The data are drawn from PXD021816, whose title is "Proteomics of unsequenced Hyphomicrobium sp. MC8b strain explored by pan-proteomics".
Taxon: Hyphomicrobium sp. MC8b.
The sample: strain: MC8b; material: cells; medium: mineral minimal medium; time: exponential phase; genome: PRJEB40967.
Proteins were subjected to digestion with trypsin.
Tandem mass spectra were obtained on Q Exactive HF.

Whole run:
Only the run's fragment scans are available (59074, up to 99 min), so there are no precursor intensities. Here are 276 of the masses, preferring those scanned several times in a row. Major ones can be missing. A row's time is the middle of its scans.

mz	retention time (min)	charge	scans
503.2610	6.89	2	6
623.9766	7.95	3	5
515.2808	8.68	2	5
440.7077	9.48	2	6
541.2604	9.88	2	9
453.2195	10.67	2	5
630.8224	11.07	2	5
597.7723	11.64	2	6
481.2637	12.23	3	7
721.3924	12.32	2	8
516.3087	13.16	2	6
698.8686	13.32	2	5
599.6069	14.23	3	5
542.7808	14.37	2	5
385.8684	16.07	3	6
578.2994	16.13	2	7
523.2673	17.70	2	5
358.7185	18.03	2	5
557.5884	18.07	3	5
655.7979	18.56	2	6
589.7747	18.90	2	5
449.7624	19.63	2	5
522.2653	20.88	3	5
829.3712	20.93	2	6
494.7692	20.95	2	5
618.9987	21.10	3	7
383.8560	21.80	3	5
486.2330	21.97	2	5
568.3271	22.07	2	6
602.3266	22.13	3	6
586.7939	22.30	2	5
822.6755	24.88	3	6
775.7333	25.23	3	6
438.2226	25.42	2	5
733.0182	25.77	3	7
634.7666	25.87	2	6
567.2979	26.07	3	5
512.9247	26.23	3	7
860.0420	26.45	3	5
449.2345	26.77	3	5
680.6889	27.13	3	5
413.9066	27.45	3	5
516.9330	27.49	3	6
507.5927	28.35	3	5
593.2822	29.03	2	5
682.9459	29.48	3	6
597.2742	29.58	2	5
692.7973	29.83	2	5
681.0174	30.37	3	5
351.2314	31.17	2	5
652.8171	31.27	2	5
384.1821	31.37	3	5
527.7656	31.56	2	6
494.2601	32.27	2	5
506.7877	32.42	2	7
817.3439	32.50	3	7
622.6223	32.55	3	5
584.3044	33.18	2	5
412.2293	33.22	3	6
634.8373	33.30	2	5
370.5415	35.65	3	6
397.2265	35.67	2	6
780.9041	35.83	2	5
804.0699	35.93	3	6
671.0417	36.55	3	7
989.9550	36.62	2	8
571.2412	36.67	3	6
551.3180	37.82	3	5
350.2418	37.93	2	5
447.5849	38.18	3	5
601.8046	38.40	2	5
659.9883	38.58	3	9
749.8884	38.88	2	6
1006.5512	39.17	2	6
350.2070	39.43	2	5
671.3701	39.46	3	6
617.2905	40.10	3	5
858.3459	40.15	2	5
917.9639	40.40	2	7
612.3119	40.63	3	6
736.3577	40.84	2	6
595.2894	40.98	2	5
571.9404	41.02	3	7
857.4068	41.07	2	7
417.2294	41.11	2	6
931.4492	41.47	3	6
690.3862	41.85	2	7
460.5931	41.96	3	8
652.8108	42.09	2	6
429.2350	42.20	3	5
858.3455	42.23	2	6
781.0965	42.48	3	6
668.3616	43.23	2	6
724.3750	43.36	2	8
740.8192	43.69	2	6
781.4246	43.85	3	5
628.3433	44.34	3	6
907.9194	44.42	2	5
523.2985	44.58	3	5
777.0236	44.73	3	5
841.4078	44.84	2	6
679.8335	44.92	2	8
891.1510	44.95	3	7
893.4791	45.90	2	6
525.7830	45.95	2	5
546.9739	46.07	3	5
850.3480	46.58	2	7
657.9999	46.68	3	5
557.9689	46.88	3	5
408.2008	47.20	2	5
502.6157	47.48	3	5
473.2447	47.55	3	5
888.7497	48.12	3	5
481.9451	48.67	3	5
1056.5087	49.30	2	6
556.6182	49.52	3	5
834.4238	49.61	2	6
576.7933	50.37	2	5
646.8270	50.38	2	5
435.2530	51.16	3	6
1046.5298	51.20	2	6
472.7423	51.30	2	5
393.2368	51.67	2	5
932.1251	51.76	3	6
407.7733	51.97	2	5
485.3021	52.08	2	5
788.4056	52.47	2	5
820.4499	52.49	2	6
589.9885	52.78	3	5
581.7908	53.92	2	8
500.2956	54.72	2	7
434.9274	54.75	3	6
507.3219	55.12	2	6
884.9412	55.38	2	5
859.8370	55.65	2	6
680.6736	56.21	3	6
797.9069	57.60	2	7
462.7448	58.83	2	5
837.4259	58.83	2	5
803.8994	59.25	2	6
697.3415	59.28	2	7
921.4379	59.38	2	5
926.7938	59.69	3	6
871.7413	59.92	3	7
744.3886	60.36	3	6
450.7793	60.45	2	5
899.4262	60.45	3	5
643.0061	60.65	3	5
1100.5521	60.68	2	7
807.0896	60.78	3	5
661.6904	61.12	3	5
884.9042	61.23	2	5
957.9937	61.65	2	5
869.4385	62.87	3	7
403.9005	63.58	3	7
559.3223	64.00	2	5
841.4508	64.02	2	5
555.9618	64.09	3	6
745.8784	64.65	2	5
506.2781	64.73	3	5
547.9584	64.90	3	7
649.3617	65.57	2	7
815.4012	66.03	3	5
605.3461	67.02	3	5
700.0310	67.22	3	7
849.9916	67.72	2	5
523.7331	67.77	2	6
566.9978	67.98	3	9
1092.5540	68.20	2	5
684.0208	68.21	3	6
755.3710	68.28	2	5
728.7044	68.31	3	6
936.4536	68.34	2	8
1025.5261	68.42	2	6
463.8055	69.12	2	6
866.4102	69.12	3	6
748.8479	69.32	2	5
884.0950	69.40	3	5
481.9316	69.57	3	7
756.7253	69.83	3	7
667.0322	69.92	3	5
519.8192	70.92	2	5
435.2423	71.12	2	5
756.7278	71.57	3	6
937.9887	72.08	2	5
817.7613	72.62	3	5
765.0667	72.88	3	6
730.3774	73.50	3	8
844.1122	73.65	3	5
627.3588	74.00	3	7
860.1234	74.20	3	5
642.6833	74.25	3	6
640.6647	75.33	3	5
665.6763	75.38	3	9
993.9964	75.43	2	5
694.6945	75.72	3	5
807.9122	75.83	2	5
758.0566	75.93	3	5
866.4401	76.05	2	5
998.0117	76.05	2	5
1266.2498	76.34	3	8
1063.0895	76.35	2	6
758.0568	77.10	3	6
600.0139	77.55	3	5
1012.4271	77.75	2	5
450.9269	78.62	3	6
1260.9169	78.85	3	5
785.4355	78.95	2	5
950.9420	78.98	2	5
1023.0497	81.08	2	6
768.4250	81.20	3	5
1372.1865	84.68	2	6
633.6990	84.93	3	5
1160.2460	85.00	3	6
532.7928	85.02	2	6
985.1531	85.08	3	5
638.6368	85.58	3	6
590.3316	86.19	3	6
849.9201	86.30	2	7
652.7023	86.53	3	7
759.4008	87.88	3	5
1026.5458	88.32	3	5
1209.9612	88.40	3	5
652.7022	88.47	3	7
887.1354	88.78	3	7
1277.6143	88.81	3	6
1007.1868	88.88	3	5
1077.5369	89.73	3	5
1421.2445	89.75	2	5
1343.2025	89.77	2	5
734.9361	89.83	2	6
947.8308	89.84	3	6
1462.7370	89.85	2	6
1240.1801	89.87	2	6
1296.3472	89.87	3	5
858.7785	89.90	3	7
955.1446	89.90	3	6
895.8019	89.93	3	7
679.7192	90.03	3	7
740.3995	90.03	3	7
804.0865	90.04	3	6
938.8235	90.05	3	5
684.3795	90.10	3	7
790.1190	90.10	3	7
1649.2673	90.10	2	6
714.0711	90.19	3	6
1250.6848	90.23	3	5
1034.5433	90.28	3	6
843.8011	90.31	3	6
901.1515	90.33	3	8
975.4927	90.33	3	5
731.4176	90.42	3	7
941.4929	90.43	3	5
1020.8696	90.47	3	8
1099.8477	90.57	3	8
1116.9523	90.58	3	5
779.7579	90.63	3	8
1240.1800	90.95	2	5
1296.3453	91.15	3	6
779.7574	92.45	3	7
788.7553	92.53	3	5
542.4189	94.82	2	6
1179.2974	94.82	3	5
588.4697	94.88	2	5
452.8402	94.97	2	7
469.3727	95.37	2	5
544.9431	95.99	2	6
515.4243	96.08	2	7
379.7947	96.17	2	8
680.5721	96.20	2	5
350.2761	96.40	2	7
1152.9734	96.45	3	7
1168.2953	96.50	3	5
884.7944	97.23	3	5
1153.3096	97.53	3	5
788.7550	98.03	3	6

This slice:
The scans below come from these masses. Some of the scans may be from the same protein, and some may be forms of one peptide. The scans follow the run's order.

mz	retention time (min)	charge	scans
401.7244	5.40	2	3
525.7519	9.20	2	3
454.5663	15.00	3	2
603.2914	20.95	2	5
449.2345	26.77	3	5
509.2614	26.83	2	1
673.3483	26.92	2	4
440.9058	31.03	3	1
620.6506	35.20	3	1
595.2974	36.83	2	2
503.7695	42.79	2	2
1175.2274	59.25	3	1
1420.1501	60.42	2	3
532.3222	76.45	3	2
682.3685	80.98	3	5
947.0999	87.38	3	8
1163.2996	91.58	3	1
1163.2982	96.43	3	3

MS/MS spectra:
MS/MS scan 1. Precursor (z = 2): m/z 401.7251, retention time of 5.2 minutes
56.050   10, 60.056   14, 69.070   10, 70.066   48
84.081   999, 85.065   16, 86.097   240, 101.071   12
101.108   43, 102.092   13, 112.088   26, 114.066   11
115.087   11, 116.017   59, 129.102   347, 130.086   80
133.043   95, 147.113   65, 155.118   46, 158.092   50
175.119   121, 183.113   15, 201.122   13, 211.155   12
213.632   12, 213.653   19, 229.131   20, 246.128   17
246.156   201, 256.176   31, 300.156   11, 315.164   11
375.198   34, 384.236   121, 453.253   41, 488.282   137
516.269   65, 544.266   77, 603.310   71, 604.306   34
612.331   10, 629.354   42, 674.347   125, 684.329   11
Rank 1: KADIEAR (very strong, 99%)
Source protein: a variant or close relative of Chaperonin GroEL (groEL, A0A1I7MYD5, Hyphomicrobium facile)
Peak assignments: 84.08 immonium K-NH3; 86.10 immonium L/I; 101.11 a1+; 112.09 immonium R-NH3; 158.09 y1-NH3+; 175.12 y1+; 183.11 b2-NH3+; 229.13 y2-NH3+; 246.16 y2+; 300.16 int(ADI); 315.16 b3+; 375.20 y3+; 488.28 y4+; 603.31 y5+; 674.35 y6+

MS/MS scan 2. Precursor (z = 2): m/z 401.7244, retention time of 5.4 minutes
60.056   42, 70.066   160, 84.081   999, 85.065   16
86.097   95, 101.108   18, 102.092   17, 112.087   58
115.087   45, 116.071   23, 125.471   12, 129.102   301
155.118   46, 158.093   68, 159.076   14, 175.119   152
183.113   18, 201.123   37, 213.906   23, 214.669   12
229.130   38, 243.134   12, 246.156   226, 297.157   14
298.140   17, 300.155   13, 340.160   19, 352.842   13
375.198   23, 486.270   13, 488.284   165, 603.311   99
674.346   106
The same precursor as scan 1 and at about the same time. Shared peaks include that scan's y1+, y2+, y3+, y4+, y5+ and y6+.
Rank 1: KADIEAR (very strong, 99%)
Source protein: a variant or close relative of Chaperonin GroEL (groEL, A0A1I7MYD5, Hyphomicrobium facile)
Peak assignments: 84.08 immonium K-NH3; 86.10 immonium L/I; 101.11 a1+; 112.09 immonium R-NH3; 158.09 y1-NH3+; 175.12 y1+; 183.11 b2-NH3+; 229.13 y2-NH3+; 246.16 y2+; 297.16 b3-H2O+; 298.14 b3-NH3+; 300.16 int(ADI); 375.20 y3+; 488.28 y4+; 603.31 y5+; 674.35 y6+

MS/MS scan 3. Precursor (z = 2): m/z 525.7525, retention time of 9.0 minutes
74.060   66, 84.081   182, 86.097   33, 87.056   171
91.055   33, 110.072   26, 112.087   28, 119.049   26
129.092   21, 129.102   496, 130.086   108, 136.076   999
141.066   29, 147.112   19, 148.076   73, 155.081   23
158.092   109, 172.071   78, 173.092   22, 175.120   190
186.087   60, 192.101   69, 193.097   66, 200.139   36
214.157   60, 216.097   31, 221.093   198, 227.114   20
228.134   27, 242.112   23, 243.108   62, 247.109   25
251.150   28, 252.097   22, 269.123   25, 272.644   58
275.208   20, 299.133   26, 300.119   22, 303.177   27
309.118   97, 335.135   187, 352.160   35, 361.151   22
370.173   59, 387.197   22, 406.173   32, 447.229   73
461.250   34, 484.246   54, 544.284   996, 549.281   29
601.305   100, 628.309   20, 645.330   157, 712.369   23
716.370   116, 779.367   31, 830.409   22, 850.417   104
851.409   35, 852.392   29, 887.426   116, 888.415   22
Rank 1: YGNATPGSQR (very strong, 99%)
Source protein: a variant or close relative of Peptidoglycan-associated lipoprotein (pal, N0BFB4, Hyphomicrobium denitrificans)
Peak assignments: 74.06 immonium T; 87.06 immonium N; 112.09 immonium R-NH3; 136.08 immonium Y; 155.08 int(PG); 158.09 y1-NH3+; 172.07 int(GN); 173.09 int(AT); 175.12 y1+; 186.09 int(NA); 193.10 a2+; 216.10 int(SQ); 221.09 b2+; 242.11 int(PGS); 243.11 int(GNA); 272.64 y5++; 303.18 y2+; 335.14 b3+; 370.17 int(PGSQ); 406.17 b4+; 447.23 y4+; 544.28 y5+; 628.31 y6-NH3+; 645.33 y6+; 716.37 y7+; 830.41 y8+; 887.43 y9+

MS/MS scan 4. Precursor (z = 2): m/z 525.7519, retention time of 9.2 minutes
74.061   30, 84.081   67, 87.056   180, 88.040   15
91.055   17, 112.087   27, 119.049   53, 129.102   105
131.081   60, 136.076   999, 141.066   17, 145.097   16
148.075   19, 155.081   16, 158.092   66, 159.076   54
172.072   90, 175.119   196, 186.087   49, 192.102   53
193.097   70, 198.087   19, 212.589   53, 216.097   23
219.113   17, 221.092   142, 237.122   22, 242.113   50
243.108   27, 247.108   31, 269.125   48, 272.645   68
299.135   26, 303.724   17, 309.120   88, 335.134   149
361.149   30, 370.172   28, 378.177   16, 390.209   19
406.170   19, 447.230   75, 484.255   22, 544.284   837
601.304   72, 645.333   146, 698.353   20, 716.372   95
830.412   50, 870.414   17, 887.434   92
The same precursor as scan 3 and at about the same time. Shared peaks include scan 3's y1+, y4+, y5+, y5++, y6+, y7+, y8+ and y9+.
Rank 1: YGNATPGSQR (very strong, 99%)
Source protein: a variant or close relative of Peptidoglycan-associated lipoprotein (pal, N0BFB4, Hyphomicrobium denitrificans)
Peak assignments: 74.06 immonium T; 87.06 immonium N; 112.09 immonium R-NH3; 136.08 immonium Y; 155.08 int(PG); 158.09 y1-NH3+; 172.07 int(GN); 175.12 y1+; 186.09 int(NA); 193.10 a2+; 198.09 int(SQ-H2O); 216.10 int(SQ); 221.09 b2+; 242.11 int(PGS); 243.11 int(GNA); 272.65 y5++; 335.13 b3+; 370.17 int(PGSQ); 378.18 a4+; 390.21 y3+; 406.17 b4+; 447.23 y4+; 544.28 y5+; 645.33 y6+; 698.35 y7-H2O+; 716.37 y7+; 830.41 y8+; 870.41 y9-NH3+; 887.43 y9+

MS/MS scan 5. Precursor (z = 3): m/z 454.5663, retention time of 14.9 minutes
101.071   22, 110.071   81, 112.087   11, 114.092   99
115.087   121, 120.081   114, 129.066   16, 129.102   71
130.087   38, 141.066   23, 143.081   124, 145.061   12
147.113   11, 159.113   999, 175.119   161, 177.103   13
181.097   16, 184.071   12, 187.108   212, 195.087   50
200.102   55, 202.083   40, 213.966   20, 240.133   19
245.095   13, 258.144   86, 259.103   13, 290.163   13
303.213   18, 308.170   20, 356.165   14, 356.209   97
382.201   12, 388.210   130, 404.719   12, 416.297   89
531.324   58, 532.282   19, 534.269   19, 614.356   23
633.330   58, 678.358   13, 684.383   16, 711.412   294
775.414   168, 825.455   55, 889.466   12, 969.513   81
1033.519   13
Rank 1: SVAAGSNPM(ox)DLKR (very strong, 99%)
Source protein: a variant or close relative of Chaperonin GroEL (groEL, A0A1I7MYD5, Hyphomicrobium facile)
Peak assignments: 101.07 int(AG-CO); 112.09 immonium R-NH3; 115.09 int(AA-CO); 129.07 int(AG); 143.08 int(AA); 145.06 int(GS); 159.11 a2+; 175.12 y1+; 184.07 int(SN-H2O); 187.11 b2+; 200.10 int(AAG); 202.08 int(SN); 240.13 b3-H2O+; 245.10 int(PM(ox)); 258.14 b3+; 259.10 int(GSN); 303.21 y2+; 356.21 y6-CH4SO++; 388.21 y6++; 416.30 y3+; 531.32 y4+; 678.36 y5+; 711.41 y6-CH4SO+; 775.41 y6+; 825.46 y7-CH4SO+; 889.47 y7+; 969.51 y9-CH4SO+; 1033.52 y9+

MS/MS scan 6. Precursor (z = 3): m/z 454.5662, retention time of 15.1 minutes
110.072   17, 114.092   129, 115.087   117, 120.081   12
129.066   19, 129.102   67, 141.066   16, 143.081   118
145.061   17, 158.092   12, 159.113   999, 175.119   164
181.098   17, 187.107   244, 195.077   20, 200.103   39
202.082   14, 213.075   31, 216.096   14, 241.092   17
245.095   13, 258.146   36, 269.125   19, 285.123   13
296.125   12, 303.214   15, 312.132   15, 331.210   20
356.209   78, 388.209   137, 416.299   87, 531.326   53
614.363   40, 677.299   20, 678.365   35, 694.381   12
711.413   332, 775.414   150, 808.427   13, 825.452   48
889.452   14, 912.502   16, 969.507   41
Same precursor as scan 5 and at about the same time. The peaks in common include scan 5's y1+, y2+, y3+, y4+, y5+, y6+, y6++ and y7+.
Rank 1: SVAAGSNPM(ox)DLKR (very strong, 99%)
Source protein: a variant or close relative of Chaperonin GroEL (groEL, A0A1I7MYD5, Hyphomicrobium facile)
Peak assignments: 115.09 int(AA-CO); 129.07 int(AG); 143.08 int(AA); 145.06 int(GS); 158.09 y1-NH3+; 159.11 a2+; 175.12 y1+; 187.11 b2+; 200.10 int(AAG); 202.08 int(SN); 216.10 int(AGS); 245.10 int(PM(ox)); 258.15 b3+; 303.21 y2+; 356.21 y6-CH4SO++; 388.21 y6++; 416.30 y3+; 531.33 y4+; 614.36 y5-CH4SO+; 678.37 y5+; 711.41 y6-CH4SO+; 775.41 y6+; 825.45 y7-CH4SO+; 889.45 y7+; 969.51 y9-CH4SO+

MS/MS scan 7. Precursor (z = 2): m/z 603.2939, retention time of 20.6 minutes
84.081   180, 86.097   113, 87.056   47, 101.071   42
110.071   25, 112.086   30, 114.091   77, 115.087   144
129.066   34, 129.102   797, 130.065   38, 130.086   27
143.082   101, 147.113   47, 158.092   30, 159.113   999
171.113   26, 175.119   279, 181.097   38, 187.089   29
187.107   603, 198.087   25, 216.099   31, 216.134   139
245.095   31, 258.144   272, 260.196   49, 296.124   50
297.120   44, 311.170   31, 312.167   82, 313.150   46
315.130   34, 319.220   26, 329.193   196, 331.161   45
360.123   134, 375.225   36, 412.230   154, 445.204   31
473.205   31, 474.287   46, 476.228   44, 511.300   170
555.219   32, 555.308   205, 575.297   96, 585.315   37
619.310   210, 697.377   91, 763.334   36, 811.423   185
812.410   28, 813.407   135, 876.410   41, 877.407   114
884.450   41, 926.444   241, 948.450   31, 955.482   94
Against scan 6, the neutral mass is about 156.10 Da lighter. The peaks in common include that scan's b2+ and b3+. Moved by the same mass: that scan's y2+ to 147.11 (y1+ here), y3+ to 260.20 (y2+ here), y4+ to 375.23 (y3+ here), y6+ to 619.31 (y5+ here).
Rank 1: SVAAGSNPM(ox)DLK (very strong, 99%)
Source protein: a variant or close relative of Chaperonin GroEL (groEL, A0A1I7MYD5, Hyphomicrobium facile)
Peak assignments: 84.08 immonium K-NH3; 86.10 immonium L/I; 87.06 immonium N; 129.10 y1-H2O+; 130.09 y1-NH3+; 147.11 y1+; 159.11 a2+; 187.11 b2+; 198.09 int(AGS-H2O); 216.10 int(AGS); 258.14 b3+; 260.20 y2+; 311.17 b4-H2O+; 360.12 int(PM(ox)D); 375.23 y3+; 473.21 int(PM(ox)DL); 619.31 y5+; 813.41 y8-CH4SO+; 877.41 y8+; 884.45 y9-CH4SO+; 948.45 y9+; 955.48 y10-CH4SO+

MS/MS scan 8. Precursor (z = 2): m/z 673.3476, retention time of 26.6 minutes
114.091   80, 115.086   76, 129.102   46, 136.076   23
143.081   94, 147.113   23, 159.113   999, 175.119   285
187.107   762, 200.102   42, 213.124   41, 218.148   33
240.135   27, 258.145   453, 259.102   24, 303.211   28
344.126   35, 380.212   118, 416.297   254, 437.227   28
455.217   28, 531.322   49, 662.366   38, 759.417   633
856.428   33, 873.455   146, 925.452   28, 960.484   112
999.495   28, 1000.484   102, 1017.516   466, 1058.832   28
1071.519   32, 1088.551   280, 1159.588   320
Relative to scan 6, this peptide measures about 16.00 Da lighter. The peaks in common include that scan's b2+, b3+, y1+, y2+, y3+ and y4+. Shifted by that mass, divided by the ion's charge: that scan's y5+ to 662.37, y6+ to 759.42, y6++ to 380.21, y7+ to 873.46.
Rank 1: SVAAGSNPMDLKR (very strong, 99%)
Source protein: a variant or close relative of Chaperonin GroEL (groEL, A0A1I7MYD5, Hyphomicrobium facile)
Peak assignments: 115.09 int(AA-CO); 143.08 int(AA); 159.11 a2+; 175.12 y1+; 187.11 b2+; 200.10 int(AAG); 240.14 b3-H2O+; 258.15 b3+; 259.10 int(GSN); 303.21 y2+; 344.13 int(PMD); 380.21 y6++; 416.30 y3+; 531.32 y4+; 662.37 y5+; 759.42 y6+; 856.43 y7-NH3+; 873.46 y7+; 960.48 y8+; 999.50 y9-H2O+; 1000.48 y9-NH3+; 1017.52 y9+; 1071.52 y10-NH3+; 1088.55 y10+; 1159.59 y11+

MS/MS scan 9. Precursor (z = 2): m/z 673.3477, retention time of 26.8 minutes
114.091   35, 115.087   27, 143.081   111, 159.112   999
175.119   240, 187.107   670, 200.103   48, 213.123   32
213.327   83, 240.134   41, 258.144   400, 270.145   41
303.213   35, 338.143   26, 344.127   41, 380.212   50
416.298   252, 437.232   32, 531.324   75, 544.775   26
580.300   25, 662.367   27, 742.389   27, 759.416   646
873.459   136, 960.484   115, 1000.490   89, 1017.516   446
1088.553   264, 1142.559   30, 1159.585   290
The same precursor as scan 8 and at about the same time. Recurring here: scan 8's y5+, y6+, y6++, y7+, y8+, y9+, y10+ and y11+.
Rank 1: SVAAGSNPMDLKR (very strong, 99%)
Source protein: a variant or close relative of Chaperonin GroEL (groEL, A0A1I7MYD5, Hyphomicrobium facile)
Peak assignments: 115.09 int(AA-CO); 143.08 int(AA); 159.11 a2+; 175.12 y1+; 187.11 b2+; 200.10 int(AAG); 240.13 b3-H2O+; 258.14 b3+; 303.21 y2+; 344.13 int(PMD); 380.21 y6++; 416.30 y3+; 437.23 y7++; 531.32 y4+; 544.78 y10++; 580.30 y11++; 662.37 y5+; 742.39 y6-NH3+; 759.42 y6+; 873.46 y7+; 960.48 y8+; 1000.49 y9-NH3+; 1017.52 y9+; 1088.55 y10+; 1142.56 y11-NH3+; 1159.59 y11+

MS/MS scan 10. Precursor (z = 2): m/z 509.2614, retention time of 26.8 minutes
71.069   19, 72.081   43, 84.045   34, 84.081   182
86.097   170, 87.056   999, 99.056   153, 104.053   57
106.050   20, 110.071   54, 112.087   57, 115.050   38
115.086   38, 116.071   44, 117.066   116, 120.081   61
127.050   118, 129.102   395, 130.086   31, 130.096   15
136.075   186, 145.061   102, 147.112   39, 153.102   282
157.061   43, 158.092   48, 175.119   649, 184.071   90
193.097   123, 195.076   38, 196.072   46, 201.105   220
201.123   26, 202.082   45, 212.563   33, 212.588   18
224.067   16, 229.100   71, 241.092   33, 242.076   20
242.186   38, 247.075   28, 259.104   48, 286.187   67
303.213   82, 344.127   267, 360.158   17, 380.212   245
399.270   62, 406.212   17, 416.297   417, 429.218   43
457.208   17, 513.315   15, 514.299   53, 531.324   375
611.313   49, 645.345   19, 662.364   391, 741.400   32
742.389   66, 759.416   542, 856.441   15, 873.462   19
Compared with scan 8, the neutral mass is about 328.17 Da lighter. Recurring here: scan 8's y1+, y2+, y3+, y4+, y5+, y6+, y6++ and y7+.
Rank 1: GSNPMDLKR (very strong, 99%)
Source protein: a variant or close relative of Chaperonin GroEL (groEL, A0A1I7MYD5, Hyphomicrobium facile)
Peak assignments: 84.08 immonium K-NH3; 86.10 immonium L/I; 87.06 immonium N; 104.05 immonium M; 112.09 immonium R-NH3; 117.07 a2+; 127.05 b2-H2O+; 145.06 b2+; 158.09 y1-NH3+; 175.12 y1+; 184.07 int(SN-H2O); 201.11 int(PM-CO); 202.08 int(SN); 229.10 int(PM); 241.09 b3-H2O+; 242.08 b3-NH3+; 242.19 int(LK); 247.08 int(MD); 259.10 b3+; 286.19 y2-NH3+; 303.21 y2+; 344.13 int(PMD); 360.16 int(MDL); 380.21 y6++; 399.27 y3-NH3+; 416.30 y3+; 457.21 int(PMDL); 513.32 y4-H2O+; 514.30 y4-NH3+; 531.32 y4+; 662.36 y5+; 741.40 y6-H2O+; 742.39 y6-NH3+; 759.42 y6+; 856.44 y7-NH3+; 873.46 y7+

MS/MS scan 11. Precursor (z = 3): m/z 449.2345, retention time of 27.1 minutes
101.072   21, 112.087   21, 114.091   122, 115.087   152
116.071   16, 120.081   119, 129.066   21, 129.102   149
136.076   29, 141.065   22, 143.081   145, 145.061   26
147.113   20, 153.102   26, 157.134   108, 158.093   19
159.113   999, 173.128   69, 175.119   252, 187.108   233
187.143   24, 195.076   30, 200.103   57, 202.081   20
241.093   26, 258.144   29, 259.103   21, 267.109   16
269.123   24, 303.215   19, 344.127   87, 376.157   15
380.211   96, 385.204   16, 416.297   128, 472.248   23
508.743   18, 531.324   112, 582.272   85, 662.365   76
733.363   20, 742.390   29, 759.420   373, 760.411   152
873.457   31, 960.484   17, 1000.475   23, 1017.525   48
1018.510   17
Same neutral mass as scan 9, at another charge and at about the same time. The peaks in common include scan 9's y2+, y3+, y4+, y5+, y6+, y6++, y7+ and y8+.
Rank 1: SVAAGSNPMDLKR (very strong, 99%)
Source protein: a variant or close relative of Chaperonin GroEL (groEL, A0A1I7MYD5, Hyphomicrobium facile)
Peak assignments: 101.07 int(AG-CO); 112.09 immonium R-NH3; 115.09 int(AA-CO); 129.07 int(AG); 143.08 int(AA); 145.06 int(GS); 158.09 y1-NH3+; 159.11 a2+; 175.12 y1+; 187.11 b2+; 200.10 int(AAG); 202.08 int(SN); 241.09 int(GSN-H2O); 258.14 b3+; 259.10 int(GSN); 303.22 y2+; 344.13 int(PMD); 380.21 y6++; 416.30 y3+; 531.32 y4+; 662.37 y5+; 742.39 y6-NH3+; 759.42 y6+; 873.46 y7+; 960.48 y8+

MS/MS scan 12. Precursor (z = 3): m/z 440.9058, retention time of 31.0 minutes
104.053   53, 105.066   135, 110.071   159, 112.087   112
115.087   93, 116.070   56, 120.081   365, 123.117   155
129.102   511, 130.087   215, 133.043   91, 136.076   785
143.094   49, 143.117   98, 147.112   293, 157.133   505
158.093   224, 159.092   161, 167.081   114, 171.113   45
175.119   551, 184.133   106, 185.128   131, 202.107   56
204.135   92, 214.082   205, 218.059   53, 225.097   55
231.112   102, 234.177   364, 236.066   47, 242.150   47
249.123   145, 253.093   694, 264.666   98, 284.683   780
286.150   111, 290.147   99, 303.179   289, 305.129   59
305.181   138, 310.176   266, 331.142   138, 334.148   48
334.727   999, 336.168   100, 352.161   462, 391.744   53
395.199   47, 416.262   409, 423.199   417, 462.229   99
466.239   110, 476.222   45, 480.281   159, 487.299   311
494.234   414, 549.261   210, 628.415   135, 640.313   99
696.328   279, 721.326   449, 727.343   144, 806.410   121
Rank 1: GTREYNIALGAR (very strong, 99%)
Source protein: Peptidoglycan-associated lipoprotein (pal, N0BFB4, Hyphomicrobium denitrificans)
Peak assignments: 112.09 immonium R-NH3; 136.08 immonium Y; 158.09 b3++; 175.12 y1+; 242.15 int(ALG); 286.15 y3-NH3+; 303.18 y3+; 352.16 b6-H2O++; 416.26 y4+; 487.30 y5+; 721.33 b6+

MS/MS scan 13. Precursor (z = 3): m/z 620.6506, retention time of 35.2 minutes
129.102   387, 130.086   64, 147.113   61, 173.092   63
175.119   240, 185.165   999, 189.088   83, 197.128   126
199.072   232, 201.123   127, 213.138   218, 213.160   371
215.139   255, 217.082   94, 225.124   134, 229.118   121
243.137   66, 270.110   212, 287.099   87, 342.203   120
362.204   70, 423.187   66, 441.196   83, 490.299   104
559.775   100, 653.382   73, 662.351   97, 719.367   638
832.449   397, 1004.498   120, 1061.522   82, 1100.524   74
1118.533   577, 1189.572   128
Rank 1: unassigned

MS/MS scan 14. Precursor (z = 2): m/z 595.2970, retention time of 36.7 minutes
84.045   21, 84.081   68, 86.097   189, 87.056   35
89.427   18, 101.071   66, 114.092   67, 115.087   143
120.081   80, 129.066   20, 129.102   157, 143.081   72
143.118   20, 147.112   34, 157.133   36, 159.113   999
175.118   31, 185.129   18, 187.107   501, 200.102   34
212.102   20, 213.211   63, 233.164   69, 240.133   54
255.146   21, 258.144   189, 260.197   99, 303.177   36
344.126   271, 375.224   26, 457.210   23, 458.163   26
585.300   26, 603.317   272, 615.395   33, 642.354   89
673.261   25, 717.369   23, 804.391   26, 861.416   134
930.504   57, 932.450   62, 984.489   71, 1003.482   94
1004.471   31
Compared with scan 7, the neutral mass is about 15.99 Da lighter. Shared peaks include that scan's b2+, b3+, y1+, y2+ and y3+. Shifted by that mass: that scan's y5+ to 603.32, y8+ to 861.42, y9+ to 932.45.
Rank 1: SVAAGSNPMDLK (very strong, 99%)
Source protein: a variant or close relative of Chaperonin GroEL (groEL, A0A1I7MYD5, Hyphomicrobium facile)
Peak assignments: 84.08 immonium K-NH3; 86.10 immonium L/I; 87.06 immonium N; 101.07 int(AG-CO); 115.09 int(AA-CO); 129.07 int(AG); 129.10 y1-H2O+; 143.08 int(AA); 147.11 y1+; 159.11 a2+; 187.11 b2+; 200.10 int(AAG); 212.10 int(NP); 240.13 b3-H2O+; 258.14 b3+; 260.20 y2+; 344.13 int(PMD); 375.22 y3+; 457.21 int(PMDL); 585.30 y5-H2O+; 603.32 y5+; 804.39 y7+; 861.42 y8+; 932.45 y9+; 1003.48 y10+

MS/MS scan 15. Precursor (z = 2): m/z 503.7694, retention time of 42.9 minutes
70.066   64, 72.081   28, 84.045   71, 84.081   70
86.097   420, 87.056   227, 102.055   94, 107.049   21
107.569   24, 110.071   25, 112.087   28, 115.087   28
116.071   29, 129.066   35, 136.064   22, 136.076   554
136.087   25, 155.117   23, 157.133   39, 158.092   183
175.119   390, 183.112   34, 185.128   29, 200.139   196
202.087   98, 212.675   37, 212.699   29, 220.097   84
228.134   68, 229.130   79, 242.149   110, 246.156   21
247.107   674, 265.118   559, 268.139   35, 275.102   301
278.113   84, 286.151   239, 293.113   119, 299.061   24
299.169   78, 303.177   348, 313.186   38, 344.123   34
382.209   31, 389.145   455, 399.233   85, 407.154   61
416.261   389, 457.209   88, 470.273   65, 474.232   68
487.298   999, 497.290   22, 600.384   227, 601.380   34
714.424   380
Against scan 12, this peptide measures about 314.17 Da lighter. The peaks in common include that scan's y1+, y3+, y4+ and y5+. Moved by the same mass: that scan's b6+ to 407.15 (b3+ here).
Rank 1: EYNIALGAR (very strong, 99%)
Source protein: Peptidoglycan-associated lipoprotein (pal, N0BFB4, Hyphomicrobium denitrificans)
Peak assignments: 84.05 immonium E-H2O; 86.10 immonium L/I; 87.06 immonium N; 102.06 a1+; 112.09 immonium R-NH3; 129.07 int(GA); 136.08 immonium Y; 157.13 int(IA-CO); 158.09 y1-NH3+; 175.12 y1+; 185.13 int(IA); 200.14 int(NI-CO); 228.13 int(NI); 229.13 y2-NH3+; 242.15 int(ALG); 246.16 y2+; 265.12 a2+; 275.10 b2-H2O+; 278.11 int(YN); 286.15 y3-NH3+; 293.11 b2+; 299.17 int(NIA); 303.18 y3+; 313.19 int(ALGA); 389.15 b3-H2O+; 399.23 y4-NH3+; 407.15 b3+; 416.26 y4+; 470.27 y5-NH3+; 487.30 y5+; 600.38 y6+; 714.42 y7+

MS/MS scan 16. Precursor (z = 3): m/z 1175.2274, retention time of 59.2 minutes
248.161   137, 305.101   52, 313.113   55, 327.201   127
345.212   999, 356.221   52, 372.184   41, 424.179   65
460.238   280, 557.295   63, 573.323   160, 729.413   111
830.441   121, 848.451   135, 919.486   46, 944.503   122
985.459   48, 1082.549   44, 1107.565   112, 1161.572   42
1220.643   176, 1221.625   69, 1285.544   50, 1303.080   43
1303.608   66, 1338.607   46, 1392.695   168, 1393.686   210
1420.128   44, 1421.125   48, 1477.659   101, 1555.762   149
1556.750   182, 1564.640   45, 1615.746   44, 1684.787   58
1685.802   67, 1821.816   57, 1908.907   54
Rank 1: unknown

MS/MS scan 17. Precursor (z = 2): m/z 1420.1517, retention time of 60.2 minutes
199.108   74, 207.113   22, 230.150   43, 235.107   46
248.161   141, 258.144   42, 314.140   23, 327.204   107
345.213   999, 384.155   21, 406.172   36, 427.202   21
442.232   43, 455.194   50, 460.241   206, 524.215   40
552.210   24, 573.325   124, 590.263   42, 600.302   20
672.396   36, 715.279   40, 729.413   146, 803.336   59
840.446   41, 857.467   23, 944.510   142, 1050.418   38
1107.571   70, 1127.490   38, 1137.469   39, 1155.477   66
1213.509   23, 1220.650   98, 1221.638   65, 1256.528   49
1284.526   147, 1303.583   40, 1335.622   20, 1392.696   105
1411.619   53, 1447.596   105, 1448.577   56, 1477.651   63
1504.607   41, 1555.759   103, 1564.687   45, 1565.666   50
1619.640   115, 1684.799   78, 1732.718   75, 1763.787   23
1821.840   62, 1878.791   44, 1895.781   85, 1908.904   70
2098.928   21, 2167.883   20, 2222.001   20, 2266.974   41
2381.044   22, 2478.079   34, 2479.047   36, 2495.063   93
Rank 1: no confident match

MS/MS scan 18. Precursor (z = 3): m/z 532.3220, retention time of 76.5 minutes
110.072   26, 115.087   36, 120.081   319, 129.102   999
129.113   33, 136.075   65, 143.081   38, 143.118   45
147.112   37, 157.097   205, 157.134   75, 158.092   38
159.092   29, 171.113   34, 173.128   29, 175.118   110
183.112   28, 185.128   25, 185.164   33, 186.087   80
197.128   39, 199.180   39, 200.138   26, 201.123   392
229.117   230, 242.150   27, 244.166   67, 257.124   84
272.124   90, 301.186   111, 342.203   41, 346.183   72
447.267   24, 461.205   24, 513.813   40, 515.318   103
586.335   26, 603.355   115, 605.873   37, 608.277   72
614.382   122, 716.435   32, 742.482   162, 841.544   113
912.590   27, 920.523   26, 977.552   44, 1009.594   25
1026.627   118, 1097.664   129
Rank 1: GVDILANAVKVTLGPK (very strong, 99%)
Source protein: Chaperonin GroEL (groEL, A0A1I7MYD5, Hyphomicrobium facile)
Peak assignments: 129.10 a2+; 143.12 int(AV-CO); 147.11 y1+; 157.10 b2+; 157.13 int(LA-CO); 158.09 int(AN-CO); 171.11 int(AV); 173.13 int(VT-CO); 183.11 int(VT-H2O); 185.13 int(LA); 186.09 int(AN); 201.12 int(VT); 229.12 int(DI); 244.17 y2+; 257.12 int(ANA); 272.12 b3+; 301.19 y3+; 342.20 int(DIL); 513.81 y10++; 515.32 y5+; 605.87 y12++; 614.38 y6+; 742.48 y7+; 841.54 y8+; 912.59 y9+; 1009.59 y10-NH3+; 1026.63 y10+; 1097.66 y11+

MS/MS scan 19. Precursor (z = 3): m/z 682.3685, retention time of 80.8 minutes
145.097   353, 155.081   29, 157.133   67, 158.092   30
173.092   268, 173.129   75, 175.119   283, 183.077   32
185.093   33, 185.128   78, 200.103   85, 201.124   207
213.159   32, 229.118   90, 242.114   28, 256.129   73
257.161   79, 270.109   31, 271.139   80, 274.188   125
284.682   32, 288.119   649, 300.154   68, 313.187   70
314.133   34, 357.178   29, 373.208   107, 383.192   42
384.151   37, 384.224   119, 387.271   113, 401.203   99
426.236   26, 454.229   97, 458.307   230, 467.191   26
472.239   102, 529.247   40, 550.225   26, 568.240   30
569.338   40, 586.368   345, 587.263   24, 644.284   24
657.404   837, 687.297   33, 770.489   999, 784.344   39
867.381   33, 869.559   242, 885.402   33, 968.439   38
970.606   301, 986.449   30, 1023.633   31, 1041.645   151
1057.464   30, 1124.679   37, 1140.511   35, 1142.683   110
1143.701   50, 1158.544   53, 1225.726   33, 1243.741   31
Rank 1: TADLAGDGTTTATVLAQAIVR (very strong, 99%)
Source protein: Chaperonin GroEL (groEL, A0A1I7MYD5, Hyphomicrobium facile)
Peak assignments: 145.10 a2+; 155.08 b2-H2O+; 157.13 int(LA-CO); 158.09 y1-NH3+; 173.09 b2+; 173.13 int(TV-CO); 175.12 y1+; 185.13 int(LA); 200.10 int(AQ); 201.12 int(TV); 213.16 int(VL); 229.12 int(DL); 257.16 y2-NH3+; 270.11 b3-H2O+; 271.14 int(AQA); 274.19 y2+; 288.12 b3+; 300.15 int(ADL); 313.19 int(LAQ); 357.18 int(DLAG); 373.21 a4+; 383.19 b4-H2O+; 384.22 int(LAQA); 387.27 y3+; 401.20 b4+; 454.23 b5-H2O+; 458.31 y4+; 472.24 b5+; 569.34 y5-NH3+; 586.37 y5+; 644.28 b7+; 657.40 y6+; 770.49 y7+; 784.34 b9-H2O+; 869.56 y8+; 885.40 b10-H2O+; 970.61 y9+; 986.45 b11-H2O+; 1023.63 y10-H2O+; 1041.65 y10+; 1124.68 y11-H2O+; 1142.68 y11+; 1225.73 y12-H2O+; 1243.74 y12+

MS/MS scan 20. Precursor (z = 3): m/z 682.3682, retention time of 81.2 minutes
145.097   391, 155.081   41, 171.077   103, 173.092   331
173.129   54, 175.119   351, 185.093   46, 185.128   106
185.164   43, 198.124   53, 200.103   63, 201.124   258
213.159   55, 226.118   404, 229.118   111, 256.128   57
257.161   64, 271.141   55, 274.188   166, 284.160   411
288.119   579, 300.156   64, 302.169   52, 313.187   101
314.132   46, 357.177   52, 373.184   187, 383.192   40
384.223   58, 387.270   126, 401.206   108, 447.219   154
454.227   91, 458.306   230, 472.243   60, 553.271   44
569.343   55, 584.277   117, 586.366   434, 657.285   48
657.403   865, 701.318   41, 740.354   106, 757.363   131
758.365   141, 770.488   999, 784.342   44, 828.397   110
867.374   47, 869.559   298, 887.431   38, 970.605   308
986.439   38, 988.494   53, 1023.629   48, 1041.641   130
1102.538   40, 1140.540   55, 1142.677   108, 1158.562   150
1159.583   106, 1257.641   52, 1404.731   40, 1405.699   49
Same precursor as scan 19 and at about the same time. The peaks in common include scan 19's y3+, y4+, y5+, y6+, y7+, y8+, y9+ and y10+.
Rank 1: TADLAGDGTTTATVLAQAIVR (very strong, 99%)
Source protein: Chaperonin GroEL (groEL, A0A1I7MYD5, Hyphomicrobium facile)
Peak assignments: 145.10 a2+; 155.08 b2-H2O+; 173.09 b2+; 173.13 int(TV-CO); 175.12 y1+; 185.13 int(LA); 185.16 int(VL-CO); 200.10 int(AQ); 201.12 int(TV); 213.16 int(VL); 229.12 int(DL); 257.16 y2-NH3+; 271.14 int(AQA); 274.19 y2+; 288.12 b3+; 300.16 int(ADL); 313.19 int(LAQ); 357.18 int(DLAG); 383.19 b4-H2O+; 384.22 int(LAQA); 387.27 y3+; 401.21 b4+; 454.23 b5-H2O+; 458.31 y4+; 472.24 b5+; 569.34 y5-NH3+; 586.37 y5+; 657.40 y6+; 770.49 y7+; 784.34 b9-H2O+; 869.56 y8+; 970.61 y9+; 986.44 b11-H2O+; 1023.63 y10-H2O+; 1041.64 y10+

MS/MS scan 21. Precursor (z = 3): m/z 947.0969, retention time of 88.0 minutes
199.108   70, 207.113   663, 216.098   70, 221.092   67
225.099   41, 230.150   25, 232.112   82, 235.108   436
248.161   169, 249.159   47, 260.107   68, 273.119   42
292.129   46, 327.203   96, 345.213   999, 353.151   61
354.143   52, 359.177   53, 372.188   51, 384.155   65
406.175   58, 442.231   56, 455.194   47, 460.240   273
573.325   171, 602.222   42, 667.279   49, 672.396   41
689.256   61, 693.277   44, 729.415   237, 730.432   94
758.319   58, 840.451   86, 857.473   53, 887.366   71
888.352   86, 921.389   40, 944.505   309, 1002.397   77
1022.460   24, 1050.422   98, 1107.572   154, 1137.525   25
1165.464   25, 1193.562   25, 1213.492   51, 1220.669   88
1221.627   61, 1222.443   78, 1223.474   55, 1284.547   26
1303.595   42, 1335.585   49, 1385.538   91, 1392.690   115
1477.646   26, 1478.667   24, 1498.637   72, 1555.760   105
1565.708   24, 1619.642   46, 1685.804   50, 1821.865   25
Rank 1: no peptide assigned

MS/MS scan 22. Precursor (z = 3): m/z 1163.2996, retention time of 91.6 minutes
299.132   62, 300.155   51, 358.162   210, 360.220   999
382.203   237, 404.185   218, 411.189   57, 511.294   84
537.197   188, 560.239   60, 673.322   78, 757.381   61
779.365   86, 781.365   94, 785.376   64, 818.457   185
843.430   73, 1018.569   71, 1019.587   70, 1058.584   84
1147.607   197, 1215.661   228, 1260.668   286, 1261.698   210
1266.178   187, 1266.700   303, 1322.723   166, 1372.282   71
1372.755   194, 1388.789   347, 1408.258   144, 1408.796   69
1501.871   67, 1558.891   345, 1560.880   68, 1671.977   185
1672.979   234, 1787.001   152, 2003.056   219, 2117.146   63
Rank 1: AMLEDIAVLTGGTVISEDLGIKLETVTLD(me)MLGR (very weak, 20%); alternatively AMLEDIAVLTGGTVISEDLGIKLE(me)TVTLDMLGR (very weak, 15%)
Source protein: a variant or close relative of Chaperonin GroEL (groEL, A0A1I7MYD5, Hyphomicrobium facile), if the peptide is right
Peak assignments for the leading candidate: 300.16 int(DIA); 358.16 int(LED); 560.24 b5+; 673.32 b6+; 843.43 b8+; 1261.70 y11+; 1266.70 y24++; 1372.76 y26++; 1408.26 y27++; 1672.98 y15+; 2117.15 y19+

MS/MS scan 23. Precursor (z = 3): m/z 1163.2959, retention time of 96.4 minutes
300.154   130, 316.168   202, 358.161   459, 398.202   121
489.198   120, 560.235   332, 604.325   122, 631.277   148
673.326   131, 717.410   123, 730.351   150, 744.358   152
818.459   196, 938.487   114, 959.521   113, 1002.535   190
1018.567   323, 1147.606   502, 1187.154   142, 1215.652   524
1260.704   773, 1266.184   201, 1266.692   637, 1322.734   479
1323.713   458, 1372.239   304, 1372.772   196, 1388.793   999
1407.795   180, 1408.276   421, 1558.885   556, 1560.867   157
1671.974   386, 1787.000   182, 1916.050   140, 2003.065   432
Rank 1: AMLEDIAVLTGGTVISED(me)LGIKLETVTLDMLGR (very weak, 10%); alternatively AMLEDIAVLTGGTVISEDLGIKLETVTLD(me)MLGR (very weak, 10%); alternatively AMLEDIAVLTGGTVISE(me)DLGIKLETVTLDMLGR (very weak, 5%); alternatively AMLEDIAVLTGGTVISEDLGIKLE(me)TVTLDMLGR (very weak, 5%)
Source protein: a variant or close relative of Chaperonin GroEL (groEL, A0A1I7MYD5, Hyphomicrobium facile), if the peptide is right
Peak assignments for the leading candidate: 300.15 int(DIA); 316.17 b3+; 358.16 int(LED); 489.20 int(MLED); 560.24 b5+; 673.33 b6+; 744.36 b7+; 938.49 b9-H2O+; 1002.54 y18++; 1266.69 y24++; 1372.77 y26++; 1408.28 y27++

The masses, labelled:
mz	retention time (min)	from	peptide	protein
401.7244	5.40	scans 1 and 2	KADIEAR	a variant or close relative of groEL
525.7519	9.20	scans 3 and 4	YGNATPGSQR	a variant or close relative of pal
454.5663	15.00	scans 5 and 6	SVAAGSNPM(ox)DLKR	a variant or close relative of groEL
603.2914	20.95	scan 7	SVAAGSNPM(ox)DLK	a variant or close relative of groEL
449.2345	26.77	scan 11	SVAAGSNPMDLKR	a variant or close relative of groEL
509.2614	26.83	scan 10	GSNPMDLKR	a variant or close relative of groEL
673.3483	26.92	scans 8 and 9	SVAAGSNPMDLKR	a variant or close relative of groEL
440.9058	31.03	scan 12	GTREYNIALGAR	pal
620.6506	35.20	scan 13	no label	-
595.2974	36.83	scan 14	SVAAGSNPMDLK	a variant or close relative of groEL
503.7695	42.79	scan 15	EYNIALGAR	pal
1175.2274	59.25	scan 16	no label	-
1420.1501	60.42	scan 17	no label	-
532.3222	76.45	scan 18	GVDILANAVKVTLGPK	groEL
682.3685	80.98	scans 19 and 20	TADLAGDGTTTATVLAQAIVR	groEL
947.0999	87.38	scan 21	no label	-
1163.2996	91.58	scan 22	AMLEDIAVLTGGTVISEDLGIKLETVTLD(me)MLGR (only a guess)	a variant or close relative of groEL, if the peptide is right
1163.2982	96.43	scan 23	AMLEDIAVLTGGTVISED(me)LGIKLETVTLDMLGR (only a guess)	a variant or close relative of groEL, if the peptide is right

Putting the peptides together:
- Scans 1, 2, 5, 6, 7, 8, 9, 10, 11, 14, 18, 19 and 20: 6 peptides of Chaperonin GroEL (groEL, A0A1I7MYD5, Hyphomicrobium facile) or of its close relatives. Scans 22 and 23 may belong here too.
- Scans 3, 4, 12 and 15: 3 peptides of Peptidoglycan-associated lipoprotein (pal, N0BFB4, Hyphomicrobium denitrificans) or of its close relatives.